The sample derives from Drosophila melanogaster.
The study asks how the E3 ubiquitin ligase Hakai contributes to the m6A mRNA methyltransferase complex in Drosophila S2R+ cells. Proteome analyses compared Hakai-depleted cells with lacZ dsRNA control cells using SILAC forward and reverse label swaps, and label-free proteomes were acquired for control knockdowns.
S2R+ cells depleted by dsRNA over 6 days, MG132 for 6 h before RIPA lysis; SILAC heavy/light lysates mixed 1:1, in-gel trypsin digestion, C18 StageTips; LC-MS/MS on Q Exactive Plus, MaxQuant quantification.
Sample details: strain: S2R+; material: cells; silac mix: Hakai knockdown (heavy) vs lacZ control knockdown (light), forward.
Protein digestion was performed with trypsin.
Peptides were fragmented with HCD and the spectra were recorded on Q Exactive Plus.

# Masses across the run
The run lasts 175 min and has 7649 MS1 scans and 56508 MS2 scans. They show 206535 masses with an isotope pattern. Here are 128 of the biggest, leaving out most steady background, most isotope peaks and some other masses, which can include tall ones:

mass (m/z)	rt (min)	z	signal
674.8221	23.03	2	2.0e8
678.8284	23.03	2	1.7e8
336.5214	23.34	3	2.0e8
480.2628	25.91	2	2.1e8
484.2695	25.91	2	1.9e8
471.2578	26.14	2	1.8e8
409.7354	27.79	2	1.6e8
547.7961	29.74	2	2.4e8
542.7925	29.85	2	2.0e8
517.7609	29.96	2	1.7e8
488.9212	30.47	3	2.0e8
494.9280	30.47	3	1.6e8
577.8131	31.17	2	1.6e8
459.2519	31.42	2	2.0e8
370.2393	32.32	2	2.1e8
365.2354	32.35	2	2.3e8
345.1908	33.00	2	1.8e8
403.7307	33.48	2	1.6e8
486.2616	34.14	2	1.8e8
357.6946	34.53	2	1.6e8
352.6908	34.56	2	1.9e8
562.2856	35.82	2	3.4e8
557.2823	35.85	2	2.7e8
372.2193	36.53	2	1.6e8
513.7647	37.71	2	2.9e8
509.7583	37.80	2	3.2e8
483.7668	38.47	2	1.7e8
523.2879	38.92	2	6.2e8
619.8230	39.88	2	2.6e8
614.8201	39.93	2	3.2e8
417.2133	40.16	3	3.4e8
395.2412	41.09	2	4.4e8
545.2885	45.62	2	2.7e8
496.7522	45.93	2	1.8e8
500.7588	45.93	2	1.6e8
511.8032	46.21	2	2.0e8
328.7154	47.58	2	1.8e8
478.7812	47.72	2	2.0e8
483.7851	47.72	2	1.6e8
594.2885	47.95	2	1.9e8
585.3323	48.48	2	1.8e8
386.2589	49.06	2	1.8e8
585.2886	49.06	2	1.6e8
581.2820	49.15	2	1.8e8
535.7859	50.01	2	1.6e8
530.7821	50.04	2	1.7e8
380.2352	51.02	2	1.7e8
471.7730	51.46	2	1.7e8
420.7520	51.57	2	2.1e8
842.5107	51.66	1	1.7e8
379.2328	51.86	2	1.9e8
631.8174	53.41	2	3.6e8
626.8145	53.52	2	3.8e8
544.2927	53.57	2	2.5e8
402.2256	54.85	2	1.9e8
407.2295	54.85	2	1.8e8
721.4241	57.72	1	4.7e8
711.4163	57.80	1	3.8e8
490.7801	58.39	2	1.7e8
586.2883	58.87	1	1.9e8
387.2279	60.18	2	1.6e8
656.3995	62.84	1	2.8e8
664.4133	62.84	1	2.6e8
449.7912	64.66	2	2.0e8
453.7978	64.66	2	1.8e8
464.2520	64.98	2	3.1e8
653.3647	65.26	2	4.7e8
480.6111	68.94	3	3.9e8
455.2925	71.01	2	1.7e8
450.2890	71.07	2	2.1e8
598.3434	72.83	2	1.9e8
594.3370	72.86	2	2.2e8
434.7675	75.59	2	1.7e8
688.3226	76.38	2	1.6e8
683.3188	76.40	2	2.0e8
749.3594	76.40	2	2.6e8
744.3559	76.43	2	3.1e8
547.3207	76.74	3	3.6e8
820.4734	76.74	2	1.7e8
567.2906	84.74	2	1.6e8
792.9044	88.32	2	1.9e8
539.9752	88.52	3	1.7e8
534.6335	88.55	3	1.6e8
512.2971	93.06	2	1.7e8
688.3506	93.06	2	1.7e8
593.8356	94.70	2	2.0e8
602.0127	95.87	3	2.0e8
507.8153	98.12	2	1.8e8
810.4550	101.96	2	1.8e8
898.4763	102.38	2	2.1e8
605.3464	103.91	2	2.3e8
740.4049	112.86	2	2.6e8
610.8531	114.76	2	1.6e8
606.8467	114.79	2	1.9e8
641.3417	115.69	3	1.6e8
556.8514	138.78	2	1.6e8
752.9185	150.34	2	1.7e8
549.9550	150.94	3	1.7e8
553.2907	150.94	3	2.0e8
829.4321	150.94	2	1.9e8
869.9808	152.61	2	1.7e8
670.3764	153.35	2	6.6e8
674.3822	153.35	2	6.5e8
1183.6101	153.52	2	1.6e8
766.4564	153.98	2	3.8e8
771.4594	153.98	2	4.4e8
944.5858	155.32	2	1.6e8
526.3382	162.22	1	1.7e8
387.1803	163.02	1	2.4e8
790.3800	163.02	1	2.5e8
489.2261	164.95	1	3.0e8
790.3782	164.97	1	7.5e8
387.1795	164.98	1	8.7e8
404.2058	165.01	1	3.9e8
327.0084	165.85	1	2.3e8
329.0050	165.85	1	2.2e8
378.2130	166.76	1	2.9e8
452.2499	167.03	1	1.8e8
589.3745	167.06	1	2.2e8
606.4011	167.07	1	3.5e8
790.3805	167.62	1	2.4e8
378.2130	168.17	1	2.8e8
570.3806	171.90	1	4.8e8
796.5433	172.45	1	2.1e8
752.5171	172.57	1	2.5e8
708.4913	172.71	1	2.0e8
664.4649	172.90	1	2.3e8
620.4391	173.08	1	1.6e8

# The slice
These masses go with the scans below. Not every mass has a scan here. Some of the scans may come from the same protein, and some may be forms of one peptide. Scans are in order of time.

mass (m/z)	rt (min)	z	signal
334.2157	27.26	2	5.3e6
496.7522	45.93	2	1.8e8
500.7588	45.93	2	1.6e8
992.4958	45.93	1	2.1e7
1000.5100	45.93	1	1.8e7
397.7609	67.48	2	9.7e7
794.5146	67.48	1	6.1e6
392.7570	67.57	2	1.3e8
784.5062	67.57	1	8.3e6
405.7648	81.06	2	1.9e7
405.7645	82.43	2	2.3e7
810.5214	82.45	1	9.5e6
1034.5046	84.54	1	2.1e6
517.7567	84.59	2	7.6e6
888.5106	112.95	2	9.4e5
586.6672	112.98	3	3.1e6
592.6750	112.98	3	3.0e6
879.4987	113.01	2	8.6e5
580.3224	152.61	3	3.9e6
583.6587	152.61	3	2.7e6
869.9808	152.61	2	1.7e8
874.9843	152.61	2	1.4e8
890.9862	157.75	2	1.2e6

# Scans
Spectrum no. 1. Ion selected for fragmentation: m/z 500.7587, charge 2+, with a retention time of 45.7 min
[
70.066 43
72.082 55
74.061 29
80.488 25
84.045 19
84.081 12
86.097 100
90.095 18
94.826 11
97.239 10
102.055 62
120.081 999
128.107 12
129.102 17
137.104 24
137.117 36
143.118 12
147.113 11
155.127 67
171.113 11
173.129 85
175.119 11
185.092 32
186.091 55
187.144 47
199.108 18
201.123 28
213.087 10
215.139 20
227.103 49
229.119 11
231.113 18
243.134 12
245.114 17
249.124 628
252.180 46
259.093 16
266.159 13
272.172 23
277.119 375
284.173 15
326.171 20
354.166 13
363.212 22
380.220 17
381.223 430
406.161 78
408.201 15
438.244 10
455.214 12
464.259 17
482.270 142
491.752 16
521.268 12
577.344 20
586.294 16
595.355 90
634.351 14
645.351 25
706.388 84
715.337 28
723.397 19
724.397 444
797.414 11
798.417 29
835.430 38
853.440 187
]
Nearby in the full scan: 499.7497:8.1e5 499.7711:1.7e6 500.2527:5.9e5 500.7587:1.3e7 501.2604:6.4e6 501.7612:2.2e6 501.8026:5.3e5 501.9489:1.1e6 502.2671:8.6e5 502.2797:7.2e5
Annotated peaks: 70.066: Imm-P | 74.061: Imm-T | 84.045: Imm-E-H2O | 86.097: Imm-L/I | 102.055: Imm-E | 120.081: Imm-F | 137.117: y1-H2O | 155.127: y1 | 171.113: internal-TP-CO | 187.144: internal-LT-CO | 199.108: internal-TP | 215.139: internal-LT | 227.103: internal-PE | 243.134: internal-EL | 249.124: a2 | 259.093: internal-EE | 266.159: y2-H2O | 277.119: b2 | 284.173: y2 | 363.212: y3-H2O | 381.223: y3 | 406.161: b3 | 464.259: y4-H2O | 482.270: y4 | 491.752: p-H2O^2 | 577.344: y5-H2O | 595.355: y5 | 706.388: y6-H2O | 724.397: y6 | 835.430: y7-H2O | 853.440: y7
Putative IDs:
  FEELTPEK(+8.01): secure

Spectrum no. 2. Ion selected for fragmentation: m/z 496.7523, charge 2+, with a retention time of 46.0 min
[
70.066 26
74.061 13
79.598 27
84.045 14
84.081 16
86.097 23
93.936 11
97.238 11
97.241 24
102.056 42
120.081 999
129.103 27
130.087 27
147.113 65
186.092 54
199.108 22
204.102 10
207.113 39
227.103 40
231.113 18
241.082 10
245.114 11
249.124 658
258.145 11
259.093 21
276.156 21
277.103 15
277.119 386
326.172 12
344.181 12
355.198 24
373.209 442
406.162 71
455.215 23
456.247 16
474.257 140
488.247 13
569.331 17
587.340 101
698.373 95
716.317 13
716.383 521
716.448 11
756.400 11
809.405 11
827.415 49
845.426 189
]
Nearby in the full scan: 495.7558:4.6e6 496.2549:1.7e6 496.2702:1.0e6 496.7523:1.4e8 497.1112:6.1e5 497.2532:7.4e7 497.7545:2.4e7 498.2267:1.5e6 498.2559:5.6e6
Against scan 1, this peptide measures about 8.01 Da lighter. Recurring here: scan 1's b2 and b3. Shifted by that mass: scan 1's y1 to 147.113, y2 to 276.156, y3 to 373.209, y4 to 474.257, y5 to 587.340.
Annotated peaks: 70.066: Imm-P | 74.061: Imm-T | 84.045: Imm-E-H2O | 84.081: Imm-K-NH3 | 86.097: Imm-L/I | 102.056: Imm-E | 120.081: Imm-F | 129.103: y1-H2O | 130.087: y1-NH3 | 147.113: y1 | 199.108: internal-TP | 227.103: internal-PE | 241.082: internal-EE-H2O | 249.124: a2 | 258.145: y2-H2O | 259.093: internal-EE | 276.156: y2 | 277.119: b2 | 326.172: internal-ELT-H2O | 344.181: internal-ELT | 355.198: y3-H2O | 373.209: y3 | 406.162: b3 | 456.247: y4-H2O | 474.257: y4 | 569.331: y5-H2O | 587.340: y5 | 698.373: y6-H2O | 716.383: y6 | 827.415: y7-H2O | 845.426: y7
Putative IDs:
  FEELTPEK: secure

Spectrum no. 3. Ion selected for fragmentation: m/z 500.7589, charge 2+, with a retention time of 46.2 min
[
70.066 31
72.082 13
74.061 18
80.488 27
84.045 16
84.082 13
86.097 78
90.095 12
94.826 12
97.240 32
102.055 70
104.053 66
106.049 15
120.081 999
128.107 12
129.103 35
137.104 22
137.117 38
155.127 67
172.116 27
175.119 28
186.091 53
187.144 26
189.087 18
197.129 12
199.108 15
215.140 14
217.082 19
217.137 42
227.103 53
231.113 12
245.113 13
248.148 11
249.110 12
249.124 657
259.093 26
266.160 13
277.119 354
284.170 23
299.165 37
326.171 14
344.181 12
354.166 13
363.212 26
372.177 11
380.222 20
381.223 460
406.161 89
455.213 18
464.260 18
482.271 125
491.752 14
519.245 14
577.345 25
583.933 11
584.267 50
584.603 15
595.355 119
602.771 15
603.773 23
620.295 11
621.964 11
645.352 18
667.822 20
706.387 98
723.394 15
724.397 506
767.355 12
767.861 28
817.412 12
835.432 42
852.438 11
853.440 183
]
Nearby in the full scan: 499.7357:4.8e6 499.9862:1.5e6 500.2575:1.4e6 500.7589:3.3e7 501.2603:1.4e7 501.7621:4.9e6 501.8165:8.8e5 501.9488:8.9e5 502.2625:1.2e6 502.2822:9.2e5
Same precursor as scan 1 and at about the same time. The peaks in common include that scan's b3, y1, y2, y3, y4, y5, y6 and y7.
Annotated peaks: 70.066: Imm-P | 74.061: Imm-T | 84.045: Imm-E-H2O | 86.097: Imm-L/I | 102.055: Imm-E | 120.081: Imm-F | 137.117: y1-H2O | 155.127: y1 | 187.144: internal-LT-CO | 197.129: internal-LT-H2O | 199.108: internal-TP | 215.140: internal-LT | 227.103: internal-PE | 249.124: a2 | 259.093: internal-EE | 266.160: y2-H2O | 277.119: b2 | 284.170: y2 | 326.171: internal-ELT-H2O | 344.181: internal-ELT | 354.166: internal-EEL-H2O | 363.212: y3-H2O | 372.177: internal-EEL | 381.223: y3 | 406.161: b3 | 464.260: y4-H2O | 482.271: y4 | 491.752: p-H2O^2 | 519.245: b4 | 577.345: y5-H2O | 595.355: y5 | 620.295: b5 | 706.387: y6-H2O | 724.397: y6 | 835.432: y7-H2O | 853.440: y7
Putative IDs:
  FEELTPEK(+8.01): secure

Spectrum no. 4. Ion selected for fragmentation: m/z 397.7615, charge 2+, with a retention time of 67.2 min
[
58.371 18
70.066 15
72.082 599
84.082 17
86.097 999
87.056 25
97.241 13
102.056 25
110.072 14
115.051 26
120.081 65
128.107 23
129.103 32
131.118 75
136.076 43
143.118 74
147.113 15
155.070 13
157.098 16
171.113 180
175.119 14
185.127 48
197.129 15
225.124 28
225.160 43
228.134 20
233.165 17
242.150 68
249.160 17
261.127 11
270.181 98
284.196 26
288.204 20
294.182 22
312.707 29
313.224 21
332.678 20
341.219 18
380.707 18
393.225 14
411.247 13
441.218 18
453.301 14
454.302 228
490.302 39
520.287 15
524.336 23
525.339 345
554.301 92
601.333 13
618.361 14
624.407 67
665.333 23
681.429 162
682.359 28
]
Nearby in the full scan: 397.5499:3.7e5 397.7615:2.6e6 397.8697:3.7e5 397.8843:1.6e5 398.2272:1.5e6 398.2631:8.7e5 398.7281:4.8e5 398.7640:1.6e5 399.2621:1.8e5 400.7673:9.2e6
Annotated peaks: 72.082: Imm-V | 86.097: Imm-L/I | 129.103: internal-GV-CO | 143.118: a2 | 157.098: internal-GV | 171.113: b2 | 185.127: y1 | 228.134: internal-GVA | 242.150: internal-AGL | 270.181: b3 | 284.196: y2 | 312.707: y6^2 | 313.224: a4 | 341.219: b4 | 454.302: y4 | 525.339: y5 | 624.407: y6 | 681.429: y7
Putative IDs:
  LGVAGLVR(+10.01): secure

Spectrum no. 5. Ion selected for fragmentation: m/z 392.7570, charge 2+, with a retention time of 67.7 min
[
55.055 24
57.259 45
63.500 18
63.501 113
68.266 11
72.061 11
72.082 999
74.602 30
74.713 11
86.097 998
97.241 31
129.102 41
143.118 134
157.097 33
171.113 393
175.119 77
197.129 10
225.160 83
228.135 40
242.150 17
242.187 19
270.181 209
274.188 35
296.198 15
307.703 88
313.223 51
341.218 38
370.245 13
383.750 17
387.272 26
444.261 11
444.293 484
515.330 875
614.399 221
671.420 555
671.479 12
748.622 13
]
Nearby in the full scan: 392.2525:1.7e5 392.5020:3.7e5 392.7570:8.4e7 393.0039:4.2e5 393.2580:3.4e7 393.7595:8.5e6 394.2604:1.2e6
Compared with scan 4, the neutral mass is about 10.01 Da lighter. Shared peaks include that scan's b2, b3 and b4. Shifted by that mass: that scan's y1 to 175.119, y2 to 274.188, y4 to 444.293, y5 to 515.330, y6 to 614.399.
Annotated peaks: 72.082: Imm-V | 86.097: Imm-L/I | 129.102: internal-GV-CO | 143.118: a2 | 157.097: internal-GV | 171.113: b2 | 175.119: y1 | 228.135: internal-GVA | 242.150: internal-AGL | 242.187: a3 | 270.181: b3 | 274.188: y2 | 307.703: y6^2 | 313.223: a4 | 341.218: b4 | 370.245: y3-NH3 | 383.750: p-H2O^2 | 387.272: y3 | 444.293: y4 | 515.330: y5 | 614.399: y6 | 671.420: y7
Putative IDs:
  LGVAGLVR: secure

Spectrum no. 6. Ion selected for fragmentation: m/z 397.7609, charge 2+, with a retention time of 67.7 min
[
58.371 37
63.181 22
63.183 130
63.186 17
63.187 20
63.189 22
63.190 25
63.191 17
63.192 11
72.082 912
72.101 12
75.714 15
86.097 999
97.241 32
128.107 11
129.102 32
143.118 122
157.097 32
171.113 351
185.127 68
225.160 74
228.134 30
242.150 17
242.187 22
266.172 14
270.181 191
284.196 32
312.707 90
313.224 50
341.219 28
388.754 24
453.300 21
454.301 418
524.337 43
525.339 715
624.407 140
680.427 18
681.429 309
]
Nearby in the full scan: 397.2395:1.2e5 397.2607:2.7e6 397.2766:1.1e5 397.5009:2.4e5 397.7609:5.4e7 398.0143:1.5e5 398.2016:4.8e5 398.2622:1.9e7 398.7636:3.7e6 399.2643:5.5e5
The same precursor as scan 4 and at about the same time. Shared peaks include scan 4's b4, y1, y2, y4, y5, y6, y6^2 and y7.
Annotated peaks: 72.082: Imm-V | 86.097: Imm-L/I | 129.102: internal-GV-CO | 143.118: a2 | 157.097: internal-GV | 171.113: b2 | 185.127: y1 | 228.134: internal-GVA | 242.150: internal-AGL | 242.187: a3 | 270.181: b3 | 284.196: y2 | 312.707: y6^2 | 313.224: a4 | 341.219: b4 | 388.754: p-H2O^2 | 454.301: y4 | 525.339: y5 | 624.407: y6 | 681.429: y7
Putative IDs:
  LGVAGLVR(+10.01): secure

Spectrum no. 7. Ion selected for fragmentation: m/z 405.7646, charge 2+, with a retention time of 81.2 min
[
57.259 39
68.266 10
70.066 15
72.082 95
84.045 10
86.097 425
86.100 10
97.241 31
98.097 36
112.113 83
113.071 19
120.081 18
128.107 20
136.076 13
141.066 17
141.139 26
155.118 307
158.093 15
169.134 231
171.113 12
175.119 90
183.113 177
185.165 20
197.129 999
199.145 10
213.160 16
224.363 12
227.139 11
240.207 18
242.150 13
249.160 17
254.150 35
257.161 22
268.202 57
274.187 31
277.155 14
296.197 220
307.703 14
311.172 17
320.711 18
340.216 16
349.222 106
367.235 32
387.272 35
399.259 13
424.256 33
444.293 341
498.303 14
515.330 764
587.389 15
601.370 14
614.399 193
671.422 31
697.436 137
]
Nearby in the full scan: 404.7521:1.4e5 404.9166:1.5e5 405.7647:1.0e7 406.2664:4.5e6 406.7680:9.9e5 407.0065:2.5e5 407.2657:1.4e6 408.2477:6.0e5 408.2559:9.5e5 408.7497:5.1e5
Compared with scan 5, this peptide measures about 26.02 Da heavier. Recurring here: scan 5's y1, y2, y3, y4, y5, y6, y6^2 and y7. Moved by the same mass: scan 5's b2 to 197.129, b3 to 296.197, b4 to 367.235.
Annotated peaks: 72.082: Imm-V | 86.097: Imm-L/I | 112.113: a1 | 158.093: y1-NH3 | 169.134: a2 | 171.113: internal-VA | 175.119: y1 | 185.165: internal-LV-CO | 197.129: b2 | 213.160: internal-LV | 242.150: internal-AGL | 257.161: y2-NH3 | 268.202: a3 | 274.187: y2 | 296.197: b3 | 307.703: y6^2 | 349.222: b4-H2O | 367.235: b4 | 387.272: y3 | 424.256: b5 | 444.293: y4 | 498.303: y5-NH3 | 515.330: y5 | 614.399: y6 | 671.422: y7
Putative IDs:
  (+26.02)-LGVAGLVR: favoured

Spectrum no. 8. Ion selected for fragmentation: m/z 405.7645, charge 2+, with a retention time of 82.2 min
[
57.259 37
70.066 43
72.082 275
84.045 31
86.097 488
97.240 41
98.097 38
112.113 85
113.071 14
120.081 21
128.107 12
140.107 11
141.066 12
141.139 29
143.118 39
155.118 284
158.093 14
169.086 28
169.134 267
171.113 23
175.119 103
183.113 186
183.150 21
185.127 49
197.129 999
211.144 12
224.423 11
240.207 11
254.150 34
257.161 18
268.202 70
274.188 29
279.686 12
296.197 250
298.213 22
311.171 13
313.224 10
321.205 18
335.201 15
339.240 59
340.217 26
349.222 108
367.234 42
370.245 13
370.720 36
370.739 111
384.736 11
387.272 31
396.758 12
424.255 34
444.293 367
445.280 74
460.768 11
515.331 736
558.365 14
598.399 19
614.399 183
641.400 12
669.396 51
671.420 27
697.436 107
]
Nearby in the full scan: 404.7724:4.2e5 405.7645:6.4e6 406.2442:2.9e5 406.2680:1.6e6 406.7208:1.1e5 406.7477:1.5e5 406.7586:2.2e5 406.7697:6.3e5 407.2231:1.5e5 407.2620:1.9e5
Compared with scan 5, the neutral mass is about 26.01 Da heavier. Recurring here: that scan's y1, y2, y3, y4, y5, y6 and y7. Shifted by that mass: that scan's b2 to 197.129, b3 to 296.197, b4 to 367.234.
Annotated peaks: 72.082: Imm-V | 86.097: Imm-L/I | 112.113: a1 | 140.107: b1 | 143.118: internal-VA-CO | 158.093: y1-NH3 | 169.134: a2 | 171.113: internal-VA | 175.119: y1 | 197.129: b2 | 257.161: y2-NH3 | 268.202: a3 | 274.188: y2 | 296.197: b3 | 339.240: a4 | 349.222: b4-H2O | 367.234: b4 | 370.245: y3-NH3 | 387.272: y3 | 396.758: p-H2O^2 | 424.255: b5 | 444.293: y4 | 515.331: y5 | 614.399: y6 | 671.420: y7
Putative IDs:
  (+26.02)-LGVAGLVR: probable

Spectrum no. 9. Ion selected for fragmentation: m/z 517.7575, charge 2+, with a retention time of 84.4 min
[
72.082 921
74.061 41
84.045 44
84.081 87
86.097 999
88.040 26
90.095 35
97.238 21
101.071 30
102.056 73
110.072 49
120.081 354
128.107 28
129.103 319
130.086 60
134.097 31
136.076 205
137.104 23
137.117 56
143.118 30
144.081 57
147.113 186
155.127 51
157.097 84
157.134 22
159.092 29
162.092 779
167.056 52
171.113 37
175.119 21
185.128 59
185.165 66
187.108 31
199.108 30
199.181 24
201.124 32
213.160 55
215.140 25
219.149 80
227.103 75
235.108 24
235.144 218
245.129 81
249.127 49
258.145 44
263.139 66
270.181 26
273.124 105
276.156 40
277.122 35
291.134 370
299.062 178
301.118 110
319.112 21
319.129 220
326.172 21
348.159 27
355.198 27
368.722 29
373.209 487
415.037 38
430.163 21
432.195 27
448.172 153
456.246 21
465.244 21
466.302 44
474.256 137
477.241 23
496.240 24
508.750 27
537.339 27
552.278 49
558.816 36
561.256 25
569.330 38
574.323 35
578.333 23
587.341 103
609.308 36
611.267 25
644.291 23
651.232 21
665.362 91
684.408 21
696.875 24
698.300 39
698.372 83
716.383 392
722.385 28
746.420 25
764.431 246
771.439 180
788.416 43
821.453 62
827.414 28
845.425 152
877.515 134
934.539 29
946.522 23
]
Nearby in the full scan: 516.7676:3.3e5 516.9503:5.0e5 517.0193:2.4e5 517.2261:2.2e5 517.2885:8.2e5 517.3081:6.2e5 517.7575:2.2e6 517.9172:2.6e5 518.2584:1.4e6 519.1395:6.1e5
Relative to scan 2, this peptide measures about 42.01 Da heavier. The peaks in common include that scan's y1, y2, y3, y4, y5, y6 and y7. Shifted by that mass: scan 2's b2 to 319.129, b3 to 448.172.
Annotated peaks: 74.061: Imm-T | 84.045: Imm-E-H2O | 84.081: Imm-K-NH3 | 86.097: Imm-L/I | 102.056: Imm-E | 120.081: Imm-F | 129.103: y1-H2O | 130.086: y1-NH3 | 147.113: y1 | 162.092: a1 | 171.113: internal-TP-CO | 199.108: internal-TP | 215.140: internal-LT | 227.103: internal-PE | 258.145: y2-H2O | 276.156: y2 | 291.134: a2 | 301.118: b2-H2O | 319.129: b2 | 355.198: y3-H2O | 373.209: y3 | 430.163: b3-H2O | 448.172: b3 | 456.246: y4-H2O | 474.256: y4 | 508.750: p-H2O^2 | 561.256: b4 | 569.330: y5-H2O | 587.341: y5 | 644.291: b5-H2O | 698.372: y6-H2O | 716.383: y6 | 827.414: y7-H2O | 845.425: y7
Putative IDs:
  (+42.01)-FEELTPEK: favoured

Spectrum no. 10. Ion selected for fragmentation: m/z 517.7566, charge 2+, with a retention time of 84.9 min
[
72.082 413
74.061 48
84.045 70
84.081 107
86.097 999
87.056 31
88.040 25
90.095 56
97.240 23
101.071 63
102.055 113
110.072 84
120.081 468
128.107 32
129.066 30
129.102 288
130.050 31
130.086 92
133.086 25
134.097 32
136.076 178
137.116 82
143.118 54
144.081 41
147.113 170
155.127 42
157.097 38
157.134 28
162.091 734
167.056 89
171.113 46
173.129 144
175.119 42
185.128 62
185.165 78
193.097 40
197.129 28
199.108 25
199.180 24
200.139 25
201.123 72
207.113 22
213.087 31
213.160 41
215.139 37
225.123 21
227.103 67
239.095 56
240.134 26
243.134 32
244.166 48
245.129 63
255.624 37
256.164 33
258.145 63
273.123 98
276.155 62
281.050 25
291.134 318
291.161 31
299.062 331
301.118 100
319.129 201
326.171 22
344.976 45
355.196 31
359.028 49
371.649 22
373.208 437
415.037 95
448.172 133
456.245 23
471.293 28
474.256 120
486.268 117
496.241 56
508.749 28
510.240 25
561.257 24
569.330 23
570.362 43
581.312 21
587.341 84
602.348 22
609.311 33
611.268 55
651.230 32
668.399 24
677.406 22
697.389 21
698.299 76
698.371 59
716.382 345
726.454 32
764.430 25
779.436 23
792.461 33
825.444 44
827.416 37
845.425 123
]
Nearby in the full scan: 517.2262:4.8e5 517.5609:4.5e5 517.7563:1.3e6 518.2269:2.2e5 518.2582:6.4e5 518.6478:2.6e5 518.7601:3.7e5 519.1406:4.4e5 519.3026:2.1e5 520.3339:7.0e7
Against scan 2, the neutral mass is about 42.01 Da heavier. The peaks in common include scan 2's y1, y2, y3, y4, y5, y6 and y7. Shifted by that mass: scan 2's b2 to 319.129, b3 to 448.172.
Annotated peaks: 74.061: Imm-T | 84.045: Imm-E-H2O | 84.081: Imm-K-NH3 | 86.097: Imm-L/I | 102.055: Imm-E | 120.081: Imm-F | 129.102: y1-H2O | 130.086: y1-NH3 | 147.113: y1 | 162.091: a1 | 171.113: internal-TP-CO | 197.129: internal-LT-H2O | 199.108: internal-TP | 215.139: internal-LT | 225.123: internal-EL-H2O | 227.103: internal-PE | 243.134: internal-EL | 258.145: y2-H2O | 276.155: y2 | 291.134: a2 | 301.118: b2-H2O | 319.129: b2 | 355.196: y3-H2O | 373.208: y3 | 448.172: b3 | 456.245: y4-H2O | 474.256: y4 | 508.749: p-H2O^2 | 561.257: b4 | 569.330: y5-H2O | 587.341: y5 | 698.371: y6-H2O | 716.382: y6 | 827.416: y7-H2O | 845.425: y7
Putative IDs:
  (+42.01)-FEELTPEK: probable

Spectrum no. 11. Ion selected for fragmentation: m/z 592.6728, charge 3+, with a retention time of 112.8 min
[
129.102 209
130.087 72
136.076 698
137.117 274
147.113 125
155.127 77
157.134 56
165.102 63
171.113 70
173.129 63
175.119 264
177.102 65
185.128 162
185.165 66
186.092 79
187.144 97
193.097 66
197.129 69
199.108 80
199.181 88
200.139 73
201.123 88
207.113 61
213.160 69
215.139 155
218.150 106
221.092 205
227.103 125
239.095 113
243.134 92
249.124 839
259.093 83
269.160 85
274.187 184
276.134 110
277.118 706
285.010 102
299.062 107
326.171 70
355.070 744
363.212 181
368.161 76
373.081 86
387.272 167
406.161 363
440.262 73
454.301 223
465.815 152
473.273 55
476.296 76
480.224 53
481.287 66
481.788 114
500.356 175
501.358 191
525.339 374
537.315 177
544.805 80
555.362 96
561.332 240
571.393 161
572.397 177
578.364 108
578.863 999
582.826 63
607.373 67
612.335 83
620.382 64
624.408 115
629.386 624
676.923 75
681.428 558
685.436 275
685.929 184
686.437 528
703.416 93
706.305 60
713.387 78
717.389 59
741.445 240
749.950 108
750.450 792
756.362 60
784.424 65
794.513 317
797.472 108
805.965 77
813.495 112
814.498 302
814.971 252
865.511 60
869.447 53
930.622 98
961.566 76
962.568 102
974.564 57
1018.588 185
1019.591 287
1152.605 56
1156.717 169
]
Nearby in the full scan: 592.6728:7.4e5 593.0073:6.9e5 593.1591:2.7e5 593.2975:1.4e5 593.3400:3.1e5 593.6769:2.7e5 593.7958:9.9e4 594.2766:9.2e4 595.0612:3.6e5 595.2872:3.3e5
Relative to scan 3, the neutral mass is about 775.49 Da heavier. Shared peaks include scan 3's b2 and b3. Moved by the same mass: scan 3's y1 to 930.622 (y9 here), y3 to 1156.717 (y11 here).
Annotated peaks: 171.113: internal-LG | 185.128: y1 | 185.165: internal-LV-CO | 187.144: internal-LT-CO | 197.129: internal-LT-H2O | 199.108: internal-TP | 213.160: internal-LV | 215.139: internal-LT | 227.103: internal-PE | 243.134: internal-EL | 249.124: a2 | 259.093: internal-EE | 277.118: b2 | 363.212: internal-PEK(+8.01) | 406.161: b3 | 454.301: y4 | 465.815: y9^2 | 476.296: internal-PEK(+8.01)L | 525.339: y5 | 578.863: y11^2 | 620.382: y12-H2O^2 | 624.408: y6 | 629.386: y12^2 | 676.923: y13-H2O^2 | 681.428: y7 | 685.929: y13^2 | 741.445: y14-H2O^2 | 750.450: y14^2 | 794.513: y8 | 805.965: y15-H2O^2 | 814.971: y15^2 | 930.622: y9 | 1152.605: b10 | 1156.717: y11
Putative IDs:
  FEELTPEK(+8.01)LGVAGLVR(+10.01): secure

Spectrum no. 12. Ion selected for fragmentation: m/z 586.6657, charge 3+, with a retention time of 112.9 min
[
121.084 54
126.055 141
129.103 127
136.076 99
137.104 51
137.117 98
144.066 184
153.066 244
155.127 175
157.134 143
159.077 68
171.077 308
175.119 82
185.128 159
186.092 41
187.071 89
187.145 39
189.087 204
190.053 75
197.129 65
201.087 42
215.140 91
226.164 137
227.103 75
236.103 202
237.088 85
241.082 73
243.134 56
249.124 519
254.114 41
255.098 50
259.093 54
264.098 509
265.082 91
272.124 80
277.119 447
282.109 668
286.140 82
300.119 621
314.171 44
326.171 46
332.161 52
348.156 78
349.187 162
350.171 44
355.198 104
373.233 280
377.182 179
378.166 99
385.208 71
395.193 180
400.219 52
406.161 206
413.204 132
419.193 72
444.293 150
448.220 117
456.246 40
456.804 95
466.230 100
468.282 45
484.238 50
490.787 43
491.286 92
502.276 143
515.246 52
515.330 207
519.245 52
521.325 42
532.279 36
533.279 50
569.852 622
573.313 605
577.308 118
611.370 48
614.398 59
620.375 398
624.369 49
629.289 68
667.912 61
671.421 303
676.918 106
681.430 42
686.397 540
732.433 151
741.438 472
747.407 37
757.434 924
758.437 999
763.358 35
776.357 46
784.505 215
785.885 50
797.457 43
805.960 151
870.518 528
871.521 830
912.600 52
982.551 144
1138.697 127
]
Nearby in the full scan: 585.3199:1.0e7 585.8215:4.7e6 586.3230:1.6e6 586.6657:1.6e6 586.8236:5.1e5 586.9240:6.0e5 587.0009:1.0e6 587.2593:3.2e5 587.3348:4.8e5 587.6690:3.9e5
Relative to scan 2, the neutral mass is about 765.49 Da heavier. Shared peaks include that scan's b2 and b3. Shifted by that mass: scan 2's y1 to 912.600 (y9 here), y3 to 1138.697 (y11 here).
Annotated peaks: 175.119: y1 | 249.124: a2 | 277.119: b2 | 355.198: internal-PEK | 378.166: a3 | 406.161: b3 | 444.293: y4 | 456.246: internal-TPEK | 456.804: y9^2 | 468.282: internal-PEKL | 515.330: y5 | 519.245: b4 | 521.325: y10^2 | 569.852: y11^2 | 611.370: y12-H2O^2 | 614.398: y6 | 620.375: y12^2 | 624.369: internal-PEKLGV | 667.912: y13-H2O^2 | 671.421: y7 | 676.918: y13^2 | 732.433: y14-H2O^2 | 741.438: y14^2 | 784.505: y8 | 805.960: y15^2 | 912.600: y9 | 1138.697: y11
Putative IDs:
  FEELTPEKLGVAGLVR: secure

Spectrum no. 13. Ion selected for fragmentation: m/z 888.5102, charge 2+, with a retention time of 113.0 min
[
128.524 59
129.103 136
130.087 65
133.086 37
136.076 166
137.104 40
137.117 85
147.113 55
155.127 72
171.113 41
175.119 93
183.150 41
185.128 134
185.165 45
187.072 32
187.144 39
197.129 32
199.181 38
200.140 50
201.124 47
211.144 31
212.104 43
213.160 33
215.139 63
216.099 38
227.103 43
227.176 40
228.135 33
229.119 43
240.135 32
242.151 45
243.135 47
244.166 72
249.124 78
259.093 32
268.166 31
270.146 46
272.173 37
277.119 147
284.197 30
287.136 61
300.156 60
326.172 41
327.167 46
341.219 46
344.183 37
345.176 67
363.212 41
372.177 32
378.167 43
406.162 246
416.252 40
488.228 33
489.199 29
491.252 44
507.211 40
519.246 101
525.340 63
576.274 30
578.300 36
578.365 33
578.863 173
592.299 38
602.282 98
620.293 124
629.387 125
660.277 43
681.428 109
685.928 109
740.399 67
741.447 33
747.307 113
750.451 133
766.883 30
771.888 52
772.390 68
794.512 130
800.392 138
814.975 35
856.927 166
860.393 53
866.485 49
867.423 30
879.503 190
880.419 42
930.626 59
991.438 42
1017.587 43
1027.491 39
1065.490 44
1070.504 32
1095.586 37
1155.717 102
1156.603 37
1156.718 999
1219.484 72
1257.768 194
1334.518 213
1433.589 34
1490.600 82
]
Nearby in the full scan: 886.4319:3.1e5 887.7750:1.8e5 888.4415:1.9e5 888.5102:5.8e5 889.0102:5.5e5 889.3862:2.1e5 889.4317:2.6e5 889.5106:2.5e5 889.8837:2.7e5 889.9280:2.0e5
The same neutral mass as scan 11, at another charge and at about the same time. The peaks in common include scan 11's y8, y9, y11, y11^2, y12^2, y13^2, y14^2 and y15^2.
Annotated peaks: 171.113: internal-LG | 185.128: y1 | 185.165: internal-LV-CO | 187.144: internal-LT-CO | 197.129: internal-LT-H2O | 213.160: internal-LV | 215.139: internal-LT | 227.103: internal-PE | 228.135: internal-GVA | 242.151: internal-AGL | 243.135: internal-EL | 249.124: a2 | 259.093: internal-EE | 277.119: b2 | 284.197: y2 | 326.172: internal-ELT-H2O | 341.219: internal-LGVA | 344.183: internal-ELT | 363.212: internal-PEK(+8.01) | 372.177: internal-EEL | 378.167: a3 | 406.162: b3 | 491.252: a4 | 519.246: b4 | 525.340: y5 | 578.863: y11^2 | 592.299: a5 | 602.282: b5-H2O | 620.293: b5 | 629.387: y12^2 | 681.428: y7 | 685.928: y13^2 | 741.447: y14-H2O^2 | 750.451: y14^2 | 794.512: y8 | 814.975: y15^2 | 879.503: p-H2O^2 | 930.626: y9 | 1095.586: b9 | 1156.718: y11 | 1257.768: y12
Putative IDs:
  FEELTPEK(+8.01)LGVAGLVR(+10.01): secure

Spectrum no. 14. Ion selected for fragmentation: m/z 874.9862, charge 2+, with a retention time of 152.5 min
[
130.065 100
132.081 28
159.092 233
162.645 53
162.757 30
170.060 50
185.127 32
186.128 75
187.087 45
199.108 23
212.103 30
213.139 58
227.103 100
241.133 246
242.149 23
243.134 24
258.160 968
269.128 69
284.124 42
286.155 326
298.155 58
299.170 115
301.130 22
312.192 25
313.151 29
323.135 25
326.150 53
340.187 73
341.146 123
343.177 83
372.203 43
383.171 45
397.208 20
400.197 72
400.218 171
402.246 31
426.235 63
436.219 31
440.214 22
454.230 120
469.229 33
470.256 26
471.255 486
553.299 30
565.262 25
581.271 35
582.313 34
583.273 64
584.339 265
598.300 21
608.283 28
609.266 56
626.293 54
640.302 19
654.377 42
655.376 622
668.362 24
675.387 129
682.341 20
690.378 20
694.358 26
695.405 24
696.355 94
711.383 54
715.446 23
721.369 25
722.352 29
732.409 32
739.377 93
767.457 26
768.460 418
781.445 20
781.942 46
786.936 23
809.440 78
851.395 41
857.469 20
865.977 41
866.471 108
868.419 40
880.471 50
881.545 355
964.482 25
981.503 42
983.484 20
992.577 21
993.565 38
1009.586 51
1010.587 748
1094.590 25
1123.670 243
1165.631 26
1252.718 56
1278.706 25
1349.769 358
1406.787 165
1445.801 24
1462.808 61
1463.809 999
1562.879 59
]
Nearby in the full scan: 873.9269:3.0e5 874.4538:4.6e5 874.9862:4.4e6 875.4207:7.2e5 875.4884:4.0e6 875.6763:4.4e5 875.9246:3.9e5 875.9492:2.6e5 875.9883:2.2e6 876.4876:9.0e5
Annotated peaks: 159.092: Imm-W | 185.127: y1 | 199.108: internal-PE-CO | 212.103: internal-GGP | 227.103: internal-PE | 242.149: y2 | 243.134: internal-EI | 258.160: a2 | 284.124: internal-GPE | 286.155: b2 | 299.170: y3 | 340.187: internal-PEI | 341.146: internal-GGPE | 343.177: b3 | 372.203: a4 | 397.208: internal-GPEI | 400.197: b4 | 400.218: y4 | 454.230: y5-NH3 | 469.229: internal-PEIE | 471.255: y5 | 582.313: internal-PEIEL | 584.339: y6 | 598.300: a6 | 608.283: b6-H2O | 626.293: b6 | 655.376: y7 | 675.387: y13^2 | 711.383: a7 | 721.369: b7-H2O | 732.409: y15^2 | 739.377: b7 | 768.460: y8 | 781.942: y16^2 | 865.977: p-H2O^2 | 866.471: p-NH3^2 | 868.419: b8 | 881.545: y9 | 981.503: b9 | 992.577: y10-H2O | 993.565: y10-NH3 | 1010.587: y10 | 1094.590: b10 | 1123.670: y11 | 1165.631: b11 | 1252.718: y12 | 1278.706: b12 | 1406.787: y14 | 1445.801: y15-H2O | 1463.809: y15 | 1562.879: y16
Putative IDs:
  WVGGPEIELIAIATGGR(+10.01): secure

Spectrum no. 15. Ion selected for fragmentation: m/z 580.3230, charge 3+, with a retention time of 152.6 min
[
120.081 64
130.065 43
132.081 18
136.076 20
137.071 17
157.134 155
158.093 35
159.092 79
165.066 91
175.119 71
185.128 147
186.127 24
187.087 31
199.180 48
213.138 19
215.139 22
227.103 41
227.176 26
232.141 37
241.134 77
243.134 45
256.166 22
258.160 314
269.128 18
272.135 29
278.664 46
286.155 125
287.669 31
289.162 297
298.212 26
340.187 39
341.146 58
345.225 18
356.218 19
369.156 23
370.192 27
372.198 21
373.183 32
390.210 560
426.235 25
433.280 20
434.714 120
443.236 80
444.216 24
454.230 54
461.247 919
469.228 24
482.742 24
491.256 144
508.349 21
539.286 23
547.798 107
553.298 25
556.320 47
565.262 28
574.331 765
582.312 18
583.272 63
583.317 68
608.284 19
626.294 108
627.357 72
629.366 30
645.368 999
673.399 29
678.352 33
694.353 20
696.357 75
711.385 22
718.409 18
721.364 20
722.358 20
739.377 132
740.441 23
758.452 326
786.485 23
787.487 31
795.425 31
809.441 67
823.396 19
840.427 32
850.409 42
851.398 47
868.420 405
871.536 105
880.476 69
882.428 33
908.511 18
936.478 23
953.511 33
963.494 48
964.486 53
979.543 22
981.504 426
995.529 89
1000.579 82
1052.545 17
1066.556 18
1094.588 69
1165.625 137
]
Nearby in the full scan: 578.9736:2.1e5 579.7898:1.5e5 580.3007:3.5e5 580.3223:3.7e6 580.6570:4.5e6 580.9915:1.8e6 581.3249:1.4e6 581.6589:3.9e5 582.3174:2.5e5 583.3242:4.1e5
Compared with scan 14, the neutral mass is about 10.01 Da lighter. Recurring here: that scan's b2, b6, b7, b8, b9, b10 and b11. Shifted by that mass: that scan's y1 to 175.119, y2 to 232.141, y3 to 289.162, y4 to 390.210, y5 to 461.247.
Annotated peaks: 157.134: internal-IA-CO | 158.093: y1-NH3 | 159.092: Imm-W | 175.119: y1 | 185.128: internal-IA | 199.180: internal-LI-CO | 215.139: internal-EI-CO | 227.103: internal-PE | 227.176: internal-LI | 232.141: y2 | 243.134: internal-EI | 256.166: internal-AIA | 258.160: a2 | 272.135: y3-NH3 | 278.664: y6-H2O^2 | 286.155: b2 | 287.669: y6^2 | 289.162: y3 | 298.212: internal-LIA | 340.187: internal-PEI | 341.146: internal-GGPE | 356.218: internal-IEL | 372.198: y4-H2O | 373.183: y4-NH3 | 390.210: y4 | 443.236: y5-H2O | 444.216: y5-NH3 | 461.247: y5 | 469.228: internal-PEIE | 556.320: y6-H2O | 574.331: y6 | 582.312: internal-PEIEL | 608.284: b6-H2O | 626.294: b6 | 627.357: y7-H2O | 645.368: y7 | 711.385: a7 | 721.364: b7-H2O | 739.377: b7 | 740.441: y8-H2O | 758.452: y8 | 840.427: a8 | 850.409: b8-H2O | 868.420: b8 | 871.536: y9 | 953.511: a9 | 963.494: b9-H2O | 981.504: b9 | 1000.579: y10 | 1094.588: b10 | 1165.625: b11
Putative IDs:
  WVGGPEIELIAIATGGR: secure

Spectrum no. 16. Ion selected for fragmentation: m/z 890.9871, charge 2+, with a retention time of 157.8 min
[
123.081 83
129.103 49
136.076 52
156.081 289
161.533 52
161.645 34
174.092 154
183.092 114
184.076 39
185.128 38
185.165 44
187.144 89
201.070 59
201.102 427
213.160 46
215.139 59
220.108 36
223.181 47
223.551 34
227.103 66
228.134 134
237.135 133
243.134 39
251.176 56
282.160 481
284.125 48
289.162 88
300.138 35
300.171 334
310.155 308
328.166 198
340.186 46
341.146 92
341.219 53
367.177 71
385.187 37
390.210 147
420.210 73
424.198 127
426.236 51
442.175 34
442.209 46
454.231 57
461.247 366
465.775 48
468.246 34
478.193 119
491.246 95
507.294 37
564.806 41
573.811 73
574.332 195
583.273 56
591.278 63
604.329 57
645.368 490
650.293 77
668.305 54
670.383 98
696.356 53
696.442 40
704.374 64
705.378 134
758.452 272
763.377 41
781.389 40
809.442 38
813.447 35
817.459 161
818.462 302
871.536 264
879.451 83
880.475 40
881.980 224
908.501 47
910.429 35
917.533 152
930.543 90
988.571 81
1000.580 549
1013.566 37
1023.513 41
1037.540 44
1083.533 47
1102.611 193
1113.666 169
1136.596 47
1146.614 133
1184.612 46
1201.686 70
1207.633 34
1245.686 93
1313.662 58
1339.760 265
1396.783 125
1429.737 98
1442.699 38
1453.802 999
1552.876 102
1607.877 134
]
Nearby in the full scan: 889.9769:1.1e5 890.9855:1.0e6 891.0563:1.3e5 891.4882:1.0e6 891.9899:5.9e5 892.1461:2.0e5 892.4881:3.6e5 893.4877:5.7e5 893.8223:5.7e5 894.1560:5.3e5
Against scan 15, the neutral mass is about 42.01 Da heavier. Recurring here: scan 15's y3, y4, y5, y6, y7, y8, y9 and y10. Moved by the same mass: that scan's b2 to 328.166, b6 to 668.305, b7 to 781.389, b8 to 910.429, b9 to 1023.513.
Annotated peaks: 185.128: internal-IA | 201.102: a1 | 215.139: internal-EI-CO | 227.103: internal-PE | 243.134: internal-EI | 284.125: internal-GPE | 289.162: y3 | 300.171: a2 | 310.155: b2-H2O | 328.166: b2 | 340.186: internal-PEI | 341.146: internal-GGPE | 367.177: b3-H2O | 385.187: b3 | 390.210: y4 | 424.198: b4-H2O | 442.209: b4 | 461.247: y5 | 574.332: y6 | 645.368: y7 | 650.293: b6-H2O | 668.305: b6 | 670.383: y13^2 | 758.452: y8 | 763.377: b7-H2O | 781.389: b7 | 871.536: y9 | 881.980: p-H2O^2 | 910.429: b8 | 1000.580: y10 | 1023.513: b9 | 1113.666: y11 | 1136.596: b10 | 1207.633: b11 | 1339.760: y13 | 1396.783: y14 | 1453.802: y15 | 1552.876: y16
Putative IDs:
  (+42.01)-WVGGPEIELIAIATGGR: favoured

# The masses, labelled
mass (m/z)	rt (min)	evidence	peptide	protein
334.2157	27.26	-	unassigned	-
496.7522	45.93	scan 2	FEELTPEK	CCT5
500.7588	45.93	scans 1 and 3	FEELTPEK(+8.01)	CCT5
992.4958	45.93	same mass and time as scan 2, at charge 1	FEELTPEK	CCT5
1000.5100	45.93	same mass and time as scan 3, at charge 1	FEELTPEK(+8.01)	CCT5
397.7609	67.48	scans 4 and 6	LGVAGLVR(+10.01)	CCT5
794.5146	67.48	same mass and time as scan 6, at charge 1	LGVAGLVR(+10.01)	CCT5
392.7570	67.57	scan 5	LGVAGLVR	CCT5
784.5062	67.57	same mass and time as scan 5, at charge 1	LGVAGLVR	CCT5
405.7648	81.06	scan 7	(+26.02)-LGVAGLVR (uncertain)	CCT5, if the peptide is right
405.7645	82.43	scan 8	(+26.02)-LGVAGLVR	CCT5
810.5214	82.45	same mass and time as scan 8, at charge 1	(+26.02)-LGVAGLVR	CCT5
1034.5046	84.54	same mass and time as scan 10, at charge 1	(+42.01)-FEELTPEK	CCT5
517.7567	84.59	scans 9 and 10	(+42.01)-FEELTPEK	CCT5
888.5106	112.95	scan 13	FEELTPEK(+8.01)LGVAGLVR(+10.01)	CCT5
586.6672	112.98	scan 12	FEELTPEKLGVAGLVR	CCT5
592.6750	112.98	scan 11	FEELTPEK(+8.01)LGVAGLVR(+10.01)	CCT5
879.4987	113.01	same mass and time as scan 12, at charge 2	FEELTPEKLGVAGLVR	CCT5
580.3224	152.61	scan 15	WVGGPEIELIAIATGGR	CCT5
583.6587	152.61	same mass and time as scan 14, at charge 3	WVGGPEIELIAIATGGR(+10.01)	CCT5
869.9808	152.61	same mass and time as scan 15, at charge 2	WVGGPEIELIAIATGGR	CCT5
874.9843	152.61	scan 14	WVGGPEIELIAIATGGR(+10.01)	CCT5
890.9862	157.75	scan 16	(+42.01)-WVGGPEIELIAIATGGR (uncertain)	CCT5, if the peptide is right

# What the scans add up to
- Scans 1, 2, 3, 4, 5, 6, 8, 10, 11, 12, 13, 14 and 15: 4 peptides of T-complex protein 1 subunit epsilon (CCT5, Q7KKI0). These scans cover residues 325-341 and 346-361 of its 542 residues. Scans 7, 9 and 16 may belong here too.